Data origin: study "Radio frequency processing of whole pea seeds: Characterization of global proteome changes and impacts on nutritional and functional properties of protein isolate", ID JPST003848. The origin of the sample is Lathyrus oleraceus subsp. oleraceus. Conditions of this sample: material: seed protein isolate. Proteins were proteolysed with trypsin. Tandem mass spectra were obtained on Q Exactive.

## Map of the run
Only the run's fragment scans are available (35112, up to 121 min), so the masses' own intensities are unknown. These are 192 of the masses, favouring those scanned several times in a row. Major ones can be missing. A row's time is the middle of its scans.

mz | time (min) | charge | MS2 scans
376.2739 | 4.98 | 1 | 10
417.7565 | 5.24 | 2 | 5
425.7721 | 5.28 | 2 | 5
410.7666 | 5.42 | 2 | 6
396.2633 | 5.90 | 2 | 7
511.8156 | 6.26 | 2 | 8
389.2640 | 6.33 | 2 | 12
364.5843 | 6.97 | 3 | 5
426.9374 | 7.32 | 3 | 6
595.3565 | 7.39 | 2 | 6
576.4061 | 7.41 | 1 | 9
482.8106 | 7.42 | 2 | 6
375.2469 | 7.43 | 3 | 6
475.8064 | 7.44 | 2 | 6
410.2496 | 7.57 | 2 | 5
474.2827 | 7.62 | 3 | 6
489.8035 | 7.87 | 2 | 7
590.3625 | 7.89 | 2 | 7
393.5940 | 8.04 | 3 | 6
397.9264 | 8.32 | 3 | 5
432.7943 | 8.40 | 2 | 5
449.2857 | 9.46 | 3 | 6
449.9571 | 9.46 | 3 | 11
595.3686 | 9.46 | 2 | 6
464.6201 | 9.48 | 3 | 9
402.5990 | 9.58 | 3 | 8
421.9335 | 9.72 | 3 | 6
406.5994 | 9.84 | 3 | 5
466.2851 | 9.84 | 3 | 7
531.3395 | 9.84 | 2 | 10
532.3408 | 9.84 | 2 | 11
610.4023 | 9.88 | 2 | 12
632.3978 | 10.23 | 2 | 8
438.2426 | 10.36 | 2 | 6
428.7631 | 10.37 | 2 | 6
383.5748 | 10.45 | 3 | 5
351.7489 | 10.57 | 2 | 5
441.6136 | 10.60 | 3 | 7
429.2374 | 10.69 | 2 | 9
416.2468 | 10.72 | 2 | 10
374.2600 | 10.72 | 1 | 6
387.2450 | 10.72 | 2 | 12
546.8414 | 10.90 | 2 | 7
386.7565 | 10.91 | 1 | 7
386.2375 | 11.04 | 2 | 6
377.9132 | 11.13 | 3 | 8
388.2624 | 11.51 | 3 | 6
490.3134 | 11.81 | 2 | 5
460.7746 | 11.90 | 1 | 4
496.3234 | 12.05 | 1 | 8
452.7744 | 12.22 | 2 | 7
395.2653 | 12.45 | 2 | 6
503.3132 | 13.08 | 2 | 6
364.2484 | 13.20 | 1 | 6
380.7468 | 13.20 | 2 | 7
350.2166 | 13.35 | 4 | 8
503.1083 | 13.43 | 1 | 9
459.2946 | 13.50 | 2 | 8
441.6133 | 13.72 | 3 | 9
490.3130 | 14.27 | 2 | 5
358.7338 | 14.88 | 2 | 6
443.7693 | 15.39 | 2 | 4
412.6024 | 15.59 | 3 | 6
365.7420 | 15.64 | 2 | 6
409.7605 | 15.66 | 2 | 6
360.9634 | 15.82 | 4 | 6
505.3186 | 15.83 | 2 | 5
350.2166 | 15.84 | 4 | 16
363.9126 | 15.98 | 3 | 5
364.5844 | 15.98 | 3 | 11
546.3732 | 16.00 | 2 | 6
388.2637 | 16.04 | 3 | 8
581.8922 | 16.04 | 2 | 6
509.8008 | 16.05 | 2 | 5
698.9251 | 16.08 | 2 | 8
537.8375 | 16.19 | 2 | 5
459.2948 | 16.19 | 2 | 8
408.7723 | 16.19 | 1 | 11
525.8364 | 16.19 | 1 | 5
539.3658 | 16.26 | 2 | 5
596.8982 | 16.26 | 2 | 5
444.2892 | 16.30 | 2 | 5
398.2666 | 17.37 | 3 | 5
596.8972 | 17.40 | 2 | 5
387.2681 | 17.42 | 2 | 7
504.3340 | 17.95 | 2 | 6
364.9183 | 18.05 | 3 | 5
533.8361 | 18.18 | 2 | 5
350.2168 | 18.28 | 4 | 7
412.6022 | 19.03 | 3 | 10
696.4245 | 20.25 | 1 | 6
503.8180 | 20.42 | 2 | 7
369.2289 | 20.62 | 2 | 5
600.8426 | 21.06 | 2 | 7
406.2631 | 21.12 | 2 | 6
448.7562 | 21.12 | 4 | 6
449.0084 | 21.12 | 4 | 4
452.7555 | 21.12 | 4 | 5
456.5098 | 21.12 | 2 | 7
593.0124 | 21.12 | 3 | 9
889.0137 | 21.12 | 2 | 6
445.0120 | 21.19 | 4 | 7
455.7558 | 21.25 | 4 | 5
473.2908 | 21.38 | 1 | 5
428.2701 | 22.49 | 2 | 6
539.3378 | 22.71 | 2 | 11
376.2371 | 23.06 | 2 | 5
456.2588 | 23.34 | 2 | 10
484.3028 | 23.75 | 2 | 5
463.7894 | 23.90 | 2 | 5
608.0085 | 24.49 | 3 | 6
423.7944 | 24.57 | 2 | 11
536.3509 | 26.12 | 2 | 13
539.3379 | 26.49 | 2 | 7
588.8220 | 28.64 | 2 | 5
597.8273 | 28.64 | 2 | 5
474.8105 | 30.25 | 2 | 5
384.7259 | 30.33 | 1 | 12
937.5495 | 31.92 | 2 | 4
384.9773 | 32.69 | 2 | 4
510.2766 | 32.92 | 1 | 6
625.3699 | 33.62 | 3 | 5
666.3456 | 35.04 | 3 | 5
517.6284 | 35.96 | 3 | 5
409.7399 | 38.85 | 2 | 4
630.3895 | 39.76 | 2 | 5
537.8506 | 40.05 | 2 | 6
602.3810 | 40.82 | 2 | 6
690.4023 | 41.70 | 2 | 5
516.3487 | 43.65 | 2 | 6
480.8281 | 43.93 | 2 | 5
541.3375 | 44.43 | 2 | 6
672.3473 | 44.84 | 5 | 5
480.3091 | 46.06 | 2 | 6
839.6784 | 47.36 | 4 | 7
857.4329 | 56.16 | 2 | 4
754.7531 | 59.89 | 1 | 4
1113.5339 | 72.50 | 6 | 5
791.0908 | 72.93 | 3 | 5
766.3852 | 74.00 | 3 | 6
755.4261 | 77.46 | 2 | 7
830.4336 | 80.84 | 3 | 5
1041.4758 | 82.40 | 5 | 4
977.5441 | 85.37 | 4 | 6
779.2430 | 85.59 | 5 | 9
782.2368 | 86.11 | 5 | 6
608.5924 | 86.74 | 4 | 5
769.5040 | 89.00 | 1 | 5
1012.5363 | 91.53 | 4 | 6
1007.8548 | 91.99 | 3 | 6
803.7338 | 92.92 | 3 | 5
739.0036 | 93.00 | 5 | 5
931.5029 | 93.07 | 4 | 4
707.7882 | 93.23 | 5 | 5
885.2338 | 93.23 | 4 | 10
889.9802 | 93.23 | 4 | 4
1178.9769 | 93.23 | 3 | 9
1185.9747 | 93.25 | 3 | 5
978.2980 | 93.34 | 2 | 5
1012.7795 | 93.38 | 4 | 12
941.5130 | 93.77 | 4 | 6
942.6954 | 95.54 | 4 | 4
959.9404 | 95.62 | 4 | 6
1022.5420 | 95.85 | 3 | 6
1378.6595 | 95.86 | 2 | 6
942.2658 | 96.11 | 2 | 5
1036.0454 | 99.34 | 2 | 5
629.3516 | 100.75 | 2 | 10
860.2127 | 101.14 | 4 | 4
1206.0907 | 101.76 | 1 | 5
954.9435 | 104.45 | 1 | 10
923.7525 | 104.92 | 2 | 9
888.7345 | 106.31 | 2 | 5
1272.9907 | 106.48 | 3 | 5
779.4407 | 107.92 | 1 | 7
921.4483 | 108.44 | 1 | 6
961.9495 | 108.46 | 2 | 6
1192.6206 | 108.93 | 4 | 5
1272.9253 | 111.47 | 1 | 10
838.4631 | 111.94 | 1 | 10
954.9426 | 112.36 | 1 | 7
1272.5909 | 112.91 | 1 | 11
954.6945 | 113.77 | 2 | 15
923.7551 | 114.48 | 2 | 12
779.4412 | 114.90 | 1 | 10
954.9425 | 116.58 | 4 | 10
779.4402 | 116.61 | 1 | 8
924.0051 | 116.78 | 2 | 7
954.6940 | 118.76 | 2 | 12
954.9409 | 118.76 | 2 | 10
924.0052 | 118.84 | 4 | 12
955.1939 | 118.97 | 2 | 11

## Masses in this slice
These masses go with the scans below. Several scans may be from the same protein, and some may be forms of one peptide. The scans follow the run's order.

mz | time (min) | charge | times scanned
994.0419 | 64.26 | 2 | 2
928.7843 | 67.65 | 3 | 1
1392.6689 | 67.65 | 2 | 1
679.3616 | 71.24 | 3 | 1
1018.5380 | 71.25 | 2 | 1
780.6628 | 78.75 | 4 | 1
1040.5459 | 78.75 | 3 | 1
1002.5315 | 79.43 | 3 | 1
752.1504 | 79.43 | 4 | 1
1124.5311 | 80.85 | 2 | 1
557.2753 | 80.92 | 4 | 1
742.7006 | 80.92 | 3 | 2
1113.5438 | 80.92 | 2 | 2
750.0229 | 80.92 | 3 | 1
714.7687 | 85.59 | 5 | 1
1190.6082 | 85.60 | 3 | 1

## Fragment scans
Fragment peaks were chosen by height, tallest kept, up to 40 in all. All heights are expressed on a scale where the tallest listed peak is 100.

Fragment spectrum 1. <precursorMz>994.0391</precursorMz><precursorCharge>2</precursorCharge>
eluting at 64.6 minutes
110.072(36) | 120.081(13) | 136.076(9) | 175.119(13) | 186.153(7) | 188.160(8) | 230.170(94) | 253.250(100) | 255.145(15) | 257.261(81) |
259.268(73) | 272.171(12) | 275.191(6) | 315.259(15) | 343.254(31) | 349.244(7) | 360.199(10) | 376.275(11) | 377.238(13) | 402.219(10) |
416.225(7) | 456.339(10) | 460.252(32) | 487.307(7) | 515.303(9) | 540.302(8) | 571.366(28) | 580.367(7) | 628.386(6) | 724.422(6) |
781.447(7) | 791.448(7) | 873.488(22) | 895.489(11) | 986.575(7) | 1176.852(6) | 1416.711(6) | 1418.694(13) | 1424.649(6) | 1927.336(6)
Suggested sequence: (tmt)-LLDTSNIANQLDSTPR (99%)
Peaks accounted for:
* 175.12 = y1
* 230.17 = whole tag
* 255.15 = y2-17
* 272.17 = y2
* 315.26 = a1
* 343.25 = b1
* 456.34 = b2
* 460.25 = y4
* 571.37 = b3
* 873.49 = b6
* 986.58 = b7
* 1416.71 = y13

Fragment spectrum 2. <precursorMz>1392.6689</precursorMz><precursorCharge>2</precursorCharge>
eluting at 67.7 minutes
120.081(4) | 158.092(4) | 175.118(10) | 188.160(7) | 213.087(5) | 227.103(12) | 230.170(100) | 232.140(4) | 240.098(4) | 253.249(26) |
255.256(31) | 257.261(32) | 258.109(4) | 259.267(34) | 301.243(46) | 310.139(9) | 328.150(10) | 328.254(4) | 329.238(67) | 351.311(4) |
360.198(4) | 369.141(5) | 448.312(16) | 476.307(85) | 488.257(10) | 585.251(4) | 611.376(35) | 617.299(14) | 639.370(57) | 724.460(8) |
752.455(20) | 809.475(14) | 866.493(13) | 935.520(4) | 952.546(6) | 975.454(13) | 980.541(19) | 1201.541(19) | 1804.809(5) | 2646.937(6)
Suggested sequence: (tmt)-VFYLGGNPETEFPETQEEQQGR (99%)
Peaks accounted for:
* 120.08 = immonium F
* 158.09 = y1-17
* 175.12 = y1
* 227.10 = int(PE)
* 230.17 = whole tag
* 232.14 = y2
* 240.10 = int(QE-18)
* 258.11 = int(QE)
* 301.24 = a1
* 310.14 = int(PET-18)
* 328.15 = int(PET)
* 329.24 = b1
* 360.20 = y3
* 448.31 = a2
* 476.31 = b2
* 488.26 = y4
* 585.25 = int(PETQE)
* 611.38 = a3
* 617.30 = y5
* 639.37 = b3
* 724.46 = a4
* 752.46 = b4
* 809.48 = b5
* 866.49 = b6
* 952.55 = a7
* 975.45 = y8
* 980.54 = b7
* 1201.54 = y10
* 1804.81 = y15

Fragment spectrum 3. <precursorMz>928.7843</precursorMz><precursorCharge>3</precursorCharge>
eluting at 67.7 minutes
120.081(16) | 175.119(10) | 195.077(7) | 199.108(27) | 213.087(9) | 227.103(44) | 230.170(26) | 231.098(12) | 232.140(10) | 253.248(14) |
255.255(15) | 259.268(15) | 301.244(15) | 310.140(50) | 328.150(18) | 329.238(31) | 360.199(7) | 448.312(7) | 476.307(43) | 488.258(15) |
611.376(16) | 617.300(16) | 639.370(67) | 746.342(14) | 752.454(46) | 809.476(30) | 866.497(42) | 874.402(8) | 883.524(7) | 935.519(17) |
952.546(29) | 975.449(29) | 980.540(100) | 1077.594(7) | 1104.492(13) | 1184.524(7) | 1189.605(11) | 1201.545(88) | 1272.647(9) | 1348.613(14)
The same neutral mass as scan 2, at another charge and at about the same time. The peaks in common include that scan's b7, y1, y2, y3, y4, y5, y8 and y10.
Suggested sequence: (tmt)-VFYLGGNPETEFPETQEEQQGR (99%)
Peaks accounted for:
* 120.08 = immonium F
* 175.12 = y1
* 199.11 = int(PE-28)
* 213.09 = int(ET-18)
* 227.10 = int(PE)
* 230.17 = whole tag
* 231.10 = int(ET)
* 232.14 = y2
* 301.24 = a1
* 310.14 = int(PET-18)
* 328.15 = int(PET)
* 329.24 = b1
* 360.20 = y3
* 448.31 = a2
* 476.31 = b2
* 488.26 = y4
* 611.38 = a3
* 617.30 = y5
* 639.37 = b3
* 746.34 = y6
* 752.45 = b4
* 809.48 = b5
* 866.50 = b6
* 874.40 = y7
* 952.55 = a7
* 975.45 = y8
* 980.54 = b7
* 1077.59 = b8
* 1104.49 = y9
* 1184.52 = y10-17
* 1189.61 = b9-17
* 1201.55 = y10
* 1348.61 = y11

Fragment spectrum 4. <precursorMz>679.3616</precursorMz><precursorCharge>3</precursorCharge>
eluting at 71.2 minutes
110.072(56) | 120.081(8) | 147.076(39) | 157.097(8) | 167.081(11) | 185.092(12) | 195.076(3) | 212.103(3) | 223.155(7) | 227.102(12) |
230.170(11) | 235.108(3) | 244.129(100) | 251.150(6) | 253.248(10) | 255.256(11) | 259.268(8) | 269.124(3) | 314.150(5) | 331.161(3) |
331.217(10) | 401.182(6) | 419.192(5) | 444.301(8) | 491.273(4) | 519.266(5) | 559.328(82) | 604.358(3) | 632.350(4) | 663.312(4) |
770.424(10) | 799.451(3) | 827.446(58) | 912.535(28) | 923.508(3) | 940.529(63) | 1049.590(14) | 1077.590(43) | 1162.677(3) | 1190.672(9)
Suggested sequence: (tmt)-TIDPNGLHLPSFSPSPQ (99%)
Peaks accounted for:
* 110.07 = immonium H
* 120.08 = immonium F
* 147.08 = y1
* 157.10 = int(PS-28)
* 167.08 = int(PS-18)
* 185.09 = int(PS)
* 212.10 = int(PN)
* 223.16 = int(LH-28)
* 227.10 = y2-17
* 230.17 = whole tag
* 235.11 = int(SF)
* 244.13 = y2
* 251.15 = int(LH)
* 269.12 = int(PNG)
* 331.16 = y3
* 331.22 = b1
* 419.19 = int(PSFS)
* 444.30 = b2
* 519.27 = int(PNGLH)
* 559.33 = b3
* 632.35 = int(PNGLHL)
* 770.42 = b5
* 799.45 = a6
* 827.45 = b6
* 912.54 = a7
* 923.51 = b7-17
* 940.53 = b7
* 1049.59 = a8
* 1077.59 = b8
* 1162.68 = a9
* 1190.67 = b9

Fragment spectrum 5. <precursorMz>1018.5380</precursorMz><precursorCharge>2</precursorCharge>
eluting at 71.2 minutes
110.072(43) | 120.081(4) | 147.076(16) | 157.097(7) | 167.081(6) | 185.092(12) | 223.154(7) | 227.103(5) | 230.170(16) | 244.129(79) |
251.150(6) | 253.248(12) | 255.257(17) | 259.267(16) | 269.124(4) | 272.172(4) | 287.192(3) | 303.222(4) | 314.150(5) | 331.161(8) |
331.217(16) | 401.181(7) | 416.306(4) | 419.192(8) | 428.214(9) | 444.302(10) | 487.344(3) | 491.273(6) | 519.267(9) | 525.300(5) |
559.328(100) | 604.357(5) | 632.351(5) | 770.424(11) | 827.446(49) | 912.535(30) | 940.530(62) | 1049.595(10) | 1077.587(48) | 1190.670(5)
The same neutral mass as scan 4, in a different charge state and at about the same time. Shared peaks include that scan's b5, b6, b7, b8, b9, y1, y2 and y3.
Suggested sequence: (tmt)-TIDPNGLHLPSFSPSPQ (99%)
Peaks accounted for:
* 110.07 = immonium H
* 120.08 = immonium F
* 147.08 = y1
* 157.10 = int(PS-28)
* 167.08 = int(PS-18)
* 185.09 = int(PS)
* 223.15 = int(LH-28)
* 227.10 = y2-17
* 230.17 = whole tag
* 244.13 = y2
* 251.15 = int(LH)
* 269.12 = int(PNG)
* 303.22 = a1
* 331.16 = y3
* 331.22 = b1
* 416.31 = a2
* 419.19 = int(PSFS)
* 428.21 = y4
* 444.30 = b2
* 519.27 = int(PNGLH)
* 559.33 = b3
* 632.35 = int(PNGLHL)
* 770.42 = b5
* 827.45 = b6
* 912.54 = a7
* 940.53 = b7
* 1049.60 = a8
* 1077.59 = b8
* 1190.67 = b9

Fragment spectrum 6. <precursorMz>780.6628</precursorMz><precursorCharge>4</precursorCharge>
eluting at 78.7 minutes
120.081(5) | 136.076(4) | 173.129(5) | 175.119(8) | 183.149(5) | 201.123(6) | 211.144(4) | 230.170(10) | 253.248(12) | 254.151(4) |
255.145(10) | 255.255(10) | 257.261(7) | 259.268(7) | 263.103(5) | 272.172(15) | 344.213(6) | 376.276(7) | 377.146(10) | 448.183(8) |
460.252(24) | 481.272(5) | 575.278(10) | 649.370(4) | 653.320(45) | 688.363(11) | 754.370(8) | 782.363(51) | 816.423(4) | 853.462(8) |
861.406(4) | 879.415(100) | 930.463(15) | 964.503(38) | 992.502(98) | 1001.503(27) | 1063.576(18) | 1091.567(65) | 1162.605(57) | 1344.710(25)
Compared with scan 1, this peptide measures about 1132.56 Da heavier. The peaks in common include that scan's y1, y2 and y4.
Suggested sequence: (tmt)-NHGDEPLVAISLLDTSNIANQLDSTPR (99%)
Peaks accounted for:
* 173.13 = int(IS-28)
* 175.12 = y1
* 183.15 = int(PL-28)
* 201.12 = int(IS)
* 211.14 = int(PL)
* 230.17 = whole tag
* 255.15 = y2-17
* 272.17 = y2
* 344.21 = b1
* 460.25 = y4
* 481.27 = b2
* 575.28 = y5
* 653.32 = b4
* 688.36 = y6
* 754.37 = a5
* 782.36 = b5
* 816.42 = y7
* 861.41 = b6-18
* 879.42 = b6
* 930.46 = y8
* 964.50 = a7
* 992.50 = b7
* 1001.50 = y9
* 1063.58 = a8
* 1091.57 = b8
* 1162.61 = b9
* 1344.71 = b11-18

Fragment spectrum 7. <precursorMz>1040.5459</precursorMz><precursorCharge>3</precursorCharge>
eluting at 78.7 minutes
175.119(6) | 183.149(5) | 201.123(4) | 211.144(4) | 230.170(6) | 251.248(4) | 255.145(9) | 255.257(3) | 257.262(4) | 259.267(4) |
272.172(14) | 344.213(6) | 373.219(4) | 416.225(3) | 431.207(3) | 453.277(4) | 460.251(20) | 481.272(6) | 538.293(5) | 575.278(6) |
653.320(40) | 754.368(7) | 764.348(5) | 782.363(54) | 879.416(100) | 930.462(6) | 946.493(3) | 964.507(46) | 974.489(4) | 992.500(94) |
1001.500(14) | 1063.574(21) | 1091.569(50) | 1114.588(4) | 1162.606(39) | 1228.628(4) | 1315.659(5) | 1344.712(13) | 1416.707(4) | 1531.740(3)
Same neutral mass as scan 6, in a different charge state and at about the same time. Shared peaks include scan 6's b8, b9, y1, y2, y4, y5, y8 and y9.
Suggested sequence: (tmt)-NHGDEPLVAISLLDTSNIANQLDSTPR (99%)
Peaks accounted for:
* 175.12 = y1
* 183.15 = int(PL-28)
* 201.12 = int(IS)
* 211.14 = int(PL)
* 230.17 = whole tag
* 255.15 = y2-17
* 272.17 = y2
* 344.21 = b1
* 373.22 = y3
* 431.21 = b6-18(2+)
* 453.28 = a2
* 460.25 = y4
* 481.27 = b2
* 538.29 = b3
* 575.28 = y5
* 653.32 = b4
* 754.37 = a5
* 764.35 = b5-18
* 782.36 = b5
* 879.42 = b6
* 930.46 = y8
* 946.49 = b16(2+)
* 964.51 = a7
* 974.49 = b7-18
* 992.50 = b7
* 1001.50 = y9
* 1063.57 = a8
* 1091.57 = b8
* 1114.59 = y10
* 1162.61 = b9
* 1228.63 = y11
* 1315.66 = y12
* 1344.71 = b11-18
* 1416.71 = y13
* 1531.74 = y14

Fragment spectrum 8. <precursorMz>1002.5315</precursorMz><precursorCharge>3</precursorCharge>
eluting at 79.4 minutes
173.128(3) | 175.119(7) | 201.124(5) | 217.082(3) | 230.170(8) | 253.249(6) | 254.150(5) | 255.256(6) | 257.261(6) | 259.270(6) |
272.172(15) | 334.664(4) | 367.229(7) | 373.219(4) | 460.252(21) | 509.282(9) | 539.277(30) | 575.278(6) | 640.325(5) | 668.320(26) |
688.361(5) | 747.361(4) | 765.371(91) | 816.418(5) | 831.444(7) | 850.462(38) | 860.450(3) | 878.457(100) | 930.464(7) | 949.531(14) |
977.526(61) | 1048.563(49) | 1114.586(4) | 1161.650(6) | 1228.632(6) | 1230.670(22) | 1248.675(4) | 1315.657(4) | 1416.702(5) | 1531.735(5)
Against scan 7, this peptide measures about 114.04 Da lighter. Recurring here: that scan's y4, y5, y8, y10, y11, y12, y13 and y14. Shifted by that mass: that scan's b2 to 367.23 (b1 here), b4 to 539.28 (b3 here), b5 to 668.32 (b4 here), b6 to 765.37 (b5 here), b7 to 878.46 (b6 here).
Suggested sequence: (tmt)-HGDEPLVAISLLDTSNIANQLDSTPR (99%)
Peaks accounted for:
* 173.13 = int(IS-28)
* 175.12 = y1
* 201.12 = int(IS)
* 217.08 = int(DT)
* 230.17 = whole tag
* 272.17 = y2
* 334.66 = b4(2+)
* 367.23 = b1
* 373.22 = y3
* 460.25 = y4
* 539.28 = b3
* 575.28 = y5
* 640.33 = a4
* 668.32 = b4
* 688.36 = y6
* 747.36 = b5-18
* 765.37 = b5
* 816.42 = y7
* 850.46 = a6
* 860.45 = b6-18
* 878.46 = b6
* 930.46 = y8
* 949.53 = a7
* 977.53 = b7
* 1048.56 = b8
* 1114.59 = y10
* 1161.65 = b9
* 1228.63 = y11
* 1230.67 = b10-18
* 1248.68 = b10
* 1315.66 = y12
* 1416.70 = y13
* 1531.74 = y14

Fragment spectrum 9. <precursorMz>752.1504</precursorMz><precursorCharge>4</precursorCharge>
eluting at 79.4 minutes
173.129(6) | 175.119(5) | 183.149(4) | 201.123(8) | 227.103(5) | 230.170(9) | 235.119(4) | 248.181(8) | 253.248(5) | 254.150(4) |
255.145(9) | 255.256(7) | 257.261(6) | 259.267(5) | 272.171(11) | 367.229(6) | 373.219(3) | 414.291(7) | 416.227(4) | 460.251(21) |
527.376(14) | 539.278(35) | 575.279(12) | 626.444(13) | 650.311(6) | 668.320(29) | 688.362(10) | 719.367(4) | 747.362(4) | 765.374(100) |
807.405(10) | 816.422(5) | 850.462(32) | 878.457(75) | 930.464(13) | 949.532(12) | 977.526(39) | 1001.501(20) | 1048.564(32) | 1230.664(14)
Same neutral mass as scan 8, in a different charge state and at about the same time. Recurring here: that scan's y1, y2, y3, y4, y5, y6, y7 and y8.
Suggested sequence: (tmt)-HGDEPLVAISLLDTSNIANQLDSTPR (99%)
Peaks accounted for:
* 173.13 = int(IS-28)
* 175.12 = y1
* 201.12 = int(IS)
* 227.10 = int(EP)
* 230.17 = whole tag
* 255.15 = y2-17
* 272.17 = y2
* 367.23 = b1
* 373.22 = y3
* 460.25 = y4
* 539.28 = b3
* 575.28 = y5
* 650.31 = b4-18
* 668.32 = b4
* 688.36 = y6
* 747.36 = b5-18
* 765.37 = b5
* 816.42 = y7
* 850.46 = a6
* 878.46 = b6
* 930.46 = y8
* 949.53 = a7
* 977.53 = b7
* 1001.50 = y9
* 1048.56 = b8
* 1230.66 = b10-18

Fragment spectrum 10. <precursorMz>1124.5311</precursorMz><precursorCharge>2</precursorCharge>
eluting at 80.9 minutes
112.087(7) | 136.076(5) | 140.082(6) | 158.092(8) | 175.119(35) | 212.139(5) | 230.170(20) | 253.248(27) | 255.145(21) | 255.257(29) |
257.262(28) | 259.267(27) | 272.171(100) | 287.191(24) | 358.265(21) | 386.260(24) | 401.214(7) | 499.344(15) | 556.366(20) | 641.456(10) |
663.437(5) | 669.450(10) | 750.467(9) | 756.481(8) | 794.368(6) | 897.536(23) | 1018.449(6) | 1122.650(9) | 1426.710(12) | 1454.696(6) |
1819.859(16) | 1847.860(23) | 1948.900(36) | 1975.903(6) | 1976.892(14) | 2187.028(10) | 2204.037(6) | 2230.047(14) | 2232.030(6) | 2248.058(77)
Suggested sequence: (tmt)-GVLGLSFPGC(mmts)PETYEEPR with a sodium ion in place of a proton (+21.982 Da); the site is not settled (40%)
Peaks accounted for:
* 112.09 = immonium R-17
* 136.08 = immonium Y
* 158.09 = y1-17
* 175.12 = y1
* 230.17 = whole tag
* 255.15 = y2-17
* 272.17 = y2
* 287.19 = b1
* 358.27 = a2
* 386.26 = b2
* 401.21 = y3
* 499.34 = b3
* 556.37 = b4
* 641.46 = a5
* 669.45 = b5
* 756.48 = b6
* 794.37 = y6
* 1426.71 = a12
* 1454.70 = b12
* 1819.86 = a15
* 1847.86 = b15
* 1948.90 = a16
* 1976.89 = b16
* 2248.06 = prec

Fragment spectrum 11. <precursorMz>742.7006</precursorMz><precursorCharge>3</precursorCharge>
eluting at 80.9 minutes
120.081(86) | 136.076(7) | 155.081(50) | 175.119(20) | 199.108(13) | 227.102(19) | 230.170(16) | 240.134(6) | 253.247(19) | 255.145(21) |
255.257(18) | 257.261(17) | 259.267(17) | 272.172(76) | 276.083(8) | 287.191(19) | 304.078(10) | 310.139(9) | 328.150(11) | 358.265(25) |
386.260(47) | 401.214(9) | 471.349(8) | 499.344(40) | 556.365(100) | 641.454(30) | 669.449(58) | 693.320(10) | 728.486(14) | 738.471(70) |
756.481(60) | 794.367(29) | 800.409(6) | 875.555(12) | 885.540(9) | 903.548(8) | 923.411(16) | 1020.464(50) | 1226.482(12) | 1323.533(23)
Suggested sequence: [+229.1629]-GVLGLSFPGC[+45.9877]PETYEEPR (90%)
Peaks accounted for:
* 120.08 = immonium F
* 136.08 = immonium Y
* 155.08 = int(PG)
* 175.12 = y1
* 199.11 = int(PE-28)
* 227.10 = int(PE)
* 230.17 = whole tag
* 255.15 = y2-17
* 272.17 = y2
* 287.19 = b1
* 304.08 = int(PGC[+45.9877])
* 310.14 = int(PET-18)
* 328.15 = int(PET)
* 358.27 = a2
* 386.26 = b2
* 401.21 = y3
* 471.35 = a3
* 499.34 = b3
* 556.37 = b4
* 641.45 = a5
* 669.45 = b5
* 693.32 = y5
* 728.49 = a6
* 738.47 = b6-18
* 756.48 = b6
* 794.37 = y6
* 875.56 = a7
* 885.54 = b7-18
* 903.55 = b7
* 923.41 = y7
* 1020.46 = y8
* 1226.48 = y10
* 1323.53 = y11

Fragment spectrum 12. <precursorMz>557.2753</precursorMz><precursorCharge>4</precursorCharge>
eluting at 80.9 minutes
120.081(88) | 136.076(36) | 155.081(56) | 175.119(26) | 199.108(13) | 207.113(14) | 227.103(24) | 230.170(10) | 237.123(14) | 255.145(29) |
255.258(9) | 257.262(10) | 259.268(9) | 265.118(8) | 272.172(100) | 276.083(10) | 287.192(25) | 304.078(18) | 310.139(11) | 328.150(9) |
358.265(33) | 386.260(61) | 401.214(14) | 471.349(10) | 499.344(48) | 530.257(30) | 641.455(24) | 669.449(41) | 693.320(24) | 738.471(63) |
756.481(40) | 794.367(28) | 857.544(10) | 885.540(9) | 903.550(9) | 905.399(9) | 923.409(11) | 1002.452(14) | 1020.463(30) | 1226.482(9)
The same neutral mass as scan 11, at another charge and at about the same time. The peaks in common include scan 11's y1, y2, y3, y5, y6, y7, y8 and y10.
Suggested sequence: [+229.1629]-GVLGLSFPGC[+45.9877]PETYEEPR (90%)
Peaks accounted for:
* 120.08 = immonium F
* 136.08 = immonium Y
* 155.08 = int(PG)
* 175.12 = y1
* 199.11 = int(PE-28)
* 227.10 = int(PE)
* 230.17 = whole tag
* 237.12 = int(TY-28)
* 255.15 = y2-17
* 265.12 = int(TY)
* 272.17 = y2
* 287.19 = b1
* 304.08 = int(PGC[+45.9877])
* 310.14 = int(PET-18)
* 328.15 = int(PET)
* 358.27 = a2
* 386.26 = b2
* 401.21 = y3
* 471.35 = a3
* 499.34 = b3
* 530.26 = y4
* 641.46 = a5
* 669.45 = b5
* 693.32 = y5
* 738.47 = b6-18
* 756.48 = b6
* 794.37 = y6
* 885.54 = b7-18
* 903.55 = b7
* 905.40 = y7-18
* 923.41 = y7
* 1002.45 = y8-18
* 1020.46 = y8
* 1226.48 = y10

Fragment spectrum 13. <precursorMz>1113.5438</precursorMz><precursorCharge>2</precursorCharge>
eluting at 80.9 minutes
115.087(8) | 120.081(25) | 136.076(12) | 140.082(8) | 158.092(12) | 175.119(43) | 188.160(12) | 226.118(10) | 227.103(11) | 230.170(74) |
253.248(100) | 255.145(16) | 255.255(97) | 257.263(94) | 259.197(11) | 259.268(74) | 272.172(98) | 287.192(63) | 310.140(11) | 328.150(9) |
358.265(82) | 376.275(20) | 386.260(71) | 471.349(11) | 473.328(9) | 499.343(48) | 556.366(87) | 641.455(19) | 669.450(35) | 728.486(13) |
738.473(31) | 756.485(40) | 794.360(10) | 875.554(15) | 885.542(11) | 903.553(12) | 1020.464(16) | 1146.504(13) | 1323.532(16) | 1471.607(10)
Same neutral mass as scan 12, in a different charge state and at about the same time. Recurring here: scan 12's b2, b3, b5, b6, b7, y1, y2 and y8.
Suggested sequence: [+229.1629]-GVLGLSFPGC[+45.9877]PETYEEPR (90%)
Peaks accounted for:
* 120.08 = immonium F
* 136.08 = immonium Y
* 158.09 = y1-17
* 175.12 = y1
* 227.10 = int(PE)
* 230.17 = whole tag
* 255.15 = y2-17
* 259.20 = a1
* 272.17 = y2
* 287.19 = b1
* 310.14 = int(PET-18)
* 328.15 = int(PET)
* 358.27 = a2
* 386.26 = b2
* 471.35 = a3
* 499.34 = b3
* 556.37 = b4
* 641.46 = a5
* 669.45 = b5
* 728.49 = a6
* 738.47 = b6-18
* 756.49 = b6
* 875.55 = a7
* 885.54 = b7-18
* 903.55 = b7
* 1020.46 = y8
* 1323.53 = y11

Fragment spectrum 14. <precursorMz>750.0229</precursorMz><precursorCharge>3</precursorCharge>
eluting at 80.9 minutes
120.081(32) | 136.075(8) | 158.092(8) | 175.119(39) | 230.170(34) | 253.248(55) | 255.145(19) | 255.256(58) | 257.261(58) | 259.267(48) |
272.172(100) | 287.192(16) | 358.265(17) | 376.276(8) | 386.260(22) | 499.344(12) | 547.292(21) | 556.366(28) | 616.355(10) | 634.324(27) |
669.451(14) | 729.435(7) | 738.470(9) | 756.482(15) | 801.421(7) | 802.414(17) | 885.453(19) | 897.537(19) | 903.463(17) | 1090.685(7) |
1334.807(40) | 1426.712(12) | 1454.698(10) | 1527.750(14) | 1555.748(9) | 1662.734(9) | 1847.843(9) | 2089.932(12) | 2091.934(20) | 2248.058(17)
Suggested sequence: (tmt)-GVLGLSFPGC(mmts)PETYEEPR plus a sodium ion in place of a proton (+21.982 Da), site not determined (40%)
Peaks accounted for:
* 120.08 = immonium F
* 136.08 = immonium Y
* 158.09 = y1-17
* 175.12 = y1
* 230.17 = whole tag
* 255.15 = y2-17
* 272.17 = y2
* 287.19 = b1
* 358.27 = a2
* 386.26 = b2
* 499.34 = b3
* 556.37 = b4
* 669.45 = b5
* 738.47 = b6-18
* 756.48 = b6
* 1426.71 = a12
* 1454.70 = b12
* 1527.75 = a13
* 1555.75 = b13
* 1847.84 = b15
* 2248.06 = prec

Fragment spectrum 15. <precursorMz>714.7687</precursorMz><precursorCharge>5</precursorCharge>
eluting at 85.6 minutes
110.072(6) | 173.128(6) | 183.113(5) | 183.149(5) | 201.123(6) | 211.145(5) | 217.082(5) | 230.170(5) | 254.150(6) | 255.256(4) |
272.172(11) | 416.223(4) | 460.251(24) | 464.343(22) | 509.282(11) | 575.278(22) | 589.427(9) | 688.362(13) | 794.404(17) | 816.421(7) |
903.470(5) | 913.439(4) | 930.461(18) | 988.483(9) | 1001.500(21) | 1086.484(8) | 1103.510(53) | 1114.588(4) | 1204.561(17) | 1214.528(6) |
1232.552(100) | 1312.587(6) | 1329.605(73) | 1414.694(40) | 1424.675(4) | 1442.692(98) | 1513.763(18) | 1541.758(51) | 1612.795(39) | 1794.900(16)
Compared with scan 6, the neutral mass is about 450.19 Da heavier. Recurring here: that scan's y2, y4, y5, y6, y7, y8 and y9. Moved by the same mass: that scan's b1 to 794.40 (b4 here), b4 to 1103.51 (b7 here), b5 to 1232.55 (b8 here), b6 to 1329.61 (b9 here), b7 to 1442.69 (b10 here).
Suggested sequence: (tmt)-WTYNHGDEPLVAISLLDTSNIANQLDSTPR (99%)
Peaks accounted for:
* 110.07 = immonium H
* 173.13 = int(IS-28)
* 183.11 = int(IS-18)
* 183.15 = int(PL-28)
* 201.12 = int(IS)
* 211.15 = int(PL)
* 217.08 = int(DT)
* 230.17 = whole tag
* 272.17 = y2
* 460.25 = y4
* 575.28 = y5
* 688.36 = y6
* 794.40 = b4
* 816.42 = y7
* 930.46 = y8
* 988.48 = b6
* 1001.50 = y9
* 1086.48 = b7-17
* 1103.51 = b7
* 1114.59 = y10
* 1204.56 = a8
* 1232.55 = b8
* 1312.59 = b9-17
* 1329.61 = b9
* 1414.69 = a10
* 1424.68 = b10-18
* 1442.69 = b10
* 1513.76 = a11
* 1541.76 = b11
* 1612.80 = b12
* 1794.90 = b14-18

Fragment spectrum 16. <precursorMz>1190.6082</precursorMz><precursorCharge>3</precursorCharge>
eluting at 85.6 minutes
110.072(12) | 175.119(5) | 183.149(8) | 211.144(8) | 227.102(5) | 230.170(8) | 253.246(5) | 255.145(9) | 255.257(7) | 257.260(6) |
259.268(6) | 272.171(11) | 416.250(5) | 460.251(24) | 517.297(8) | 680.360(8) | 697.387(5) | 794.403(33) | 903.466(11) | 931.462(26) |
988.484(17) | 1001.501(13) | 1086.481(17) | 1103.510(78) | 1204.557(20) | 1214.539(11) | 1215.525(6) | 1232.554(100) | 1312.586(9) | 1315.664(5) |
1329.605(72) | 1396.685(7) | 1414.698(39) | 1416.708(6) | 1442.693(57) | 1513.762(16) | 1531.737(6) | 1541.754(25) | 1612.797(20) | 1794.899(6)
The same neutral mass as scan 15, in a different charge state and at about the same time. Shared peaks include scan 15's b8, b9, b10, b11, b12, y2, y4 and y9.
Suggested sequence: (tmt)-WTYNHGDEPLVAISLLDTSNIANQLDSTPR (99%)
Peaks accounted for:
* 110.07 = immonium H
* 175.12 = y1
* 183.15 = int(PL-28)
* 211.14 = int(PL)
* 227.10 = int(EP)
* 230.17 = whole tag
* 255.15 = y2-17
* 272.17 = y2
* 416.25 = b1
* 460.25 = y4
* 517.30 = b2
* 680.36 = b3
* 794.40 = b4
* 903.47 = a5
* 931.46 = b5
* 988.48 = b6
* 1001.50 = y9
* 1086.48 = b7-17
* 1103.51 = b7
* 1204.56 = a8
* 1214.54 = b8-18
* 1215.53 = b8-17
* 1232.55 = b8
* 1312.59 = b9-17
* 1315.66 = y12
* 1329.61 = b9
* 1414.70 = a10
* 1416.71 = y13
* 1442.69 = b10
* 1513.76 = a11
* 1531.74 = y14
* 1541.75 = b11
* 1612.80 = b12
* 1794.90 = b14-18

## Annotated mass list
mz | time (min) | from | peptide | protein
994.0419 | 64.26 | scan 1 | (tmt)-LLDTSNIANQLDSTPR | LEGJ (or a close relative)
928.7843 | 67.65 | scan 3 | (tmt)-VFYLGGNPETEFPETQEEQQGR | LEGJ (or a close relative)
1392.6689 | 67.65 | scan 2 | (tmt)-VFYLGGNPETEFPETQEEQQGR | LEGJ (or a close relative)
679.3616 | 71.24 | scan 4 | (tmt)-TIDPNGLHLPSFSPSPQ | LEGJ
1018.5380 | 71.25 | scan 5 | (tmt)-TIDPNGLHLPSFSPSPQ | LEGJ
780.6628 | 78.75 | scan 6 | (tmt)-NHGDEPLVAISLLDTSNIANQLDSTPR | LEGJ (or a close relative)
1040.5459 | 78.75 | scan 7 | (tmt)-NHGDEPLVAISLLDTSNIANQLDSTPR | LEGJ (or a close relative)
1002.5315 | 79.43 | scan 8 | (tmt)-HGDEPLVAISLLDTSNIANQLDSTPR | LEGJ (or a close relative)
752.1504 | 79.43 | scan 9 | (tmt)-HGDEPLVAISLLDTSNIANQLDSTPR | LEGJ (or a close relative)
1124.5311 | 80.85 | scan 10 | (tmt)-GVLGLSFPGC(mmts)PETYEEPR plus a sodium ion in place of a proton (+21.982 Da), site not determined (only a guess) | LEGJ, if the peptide is right
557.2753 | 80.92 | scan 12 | [+229.1629]-GVLGLSFPGC[+45.9877]PETYEEPR | LEGJ
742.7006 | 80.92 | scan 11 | [+229.1629]-GVLGLSFPGC[+45.9877]PETYEEPR | LEGJ
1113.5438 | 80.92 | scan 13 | [+229.1629]-GVLGLSFPGC[+45.9877]PETYEEPR | LEGJ
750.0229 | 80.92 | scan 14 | (tmt)-GVLGLSFPGC(mmts)PETYEEPR with a sodium ion in place of a proton (+21.982 Da); the site is not settled (only a guess) | LEGJ, if the peptide is right
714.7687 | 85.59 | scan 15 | (tmt)-WTYNHGDEPLVAISLLDTSNIANQLDSTPR | LEGJ (or a close relative)
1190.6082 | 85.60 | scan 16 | (tmt)-WTYNHGDEPLVAISLLDTSNIANQLDSTPR | LEGJ (or a close relative)

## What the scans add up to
- Scans 1, 2, 3, 4, 5, 6, 7, 8, 9, 11, 12, 13, 15 and 16: 7 peptides of Legumin J (LEGJ, P05692). These scans cover residues 75-91, 100-117 and 154-205 of its 503 residues. 5 of the peptides could also come from a close relative. Scans 10 and 14 may belong here too.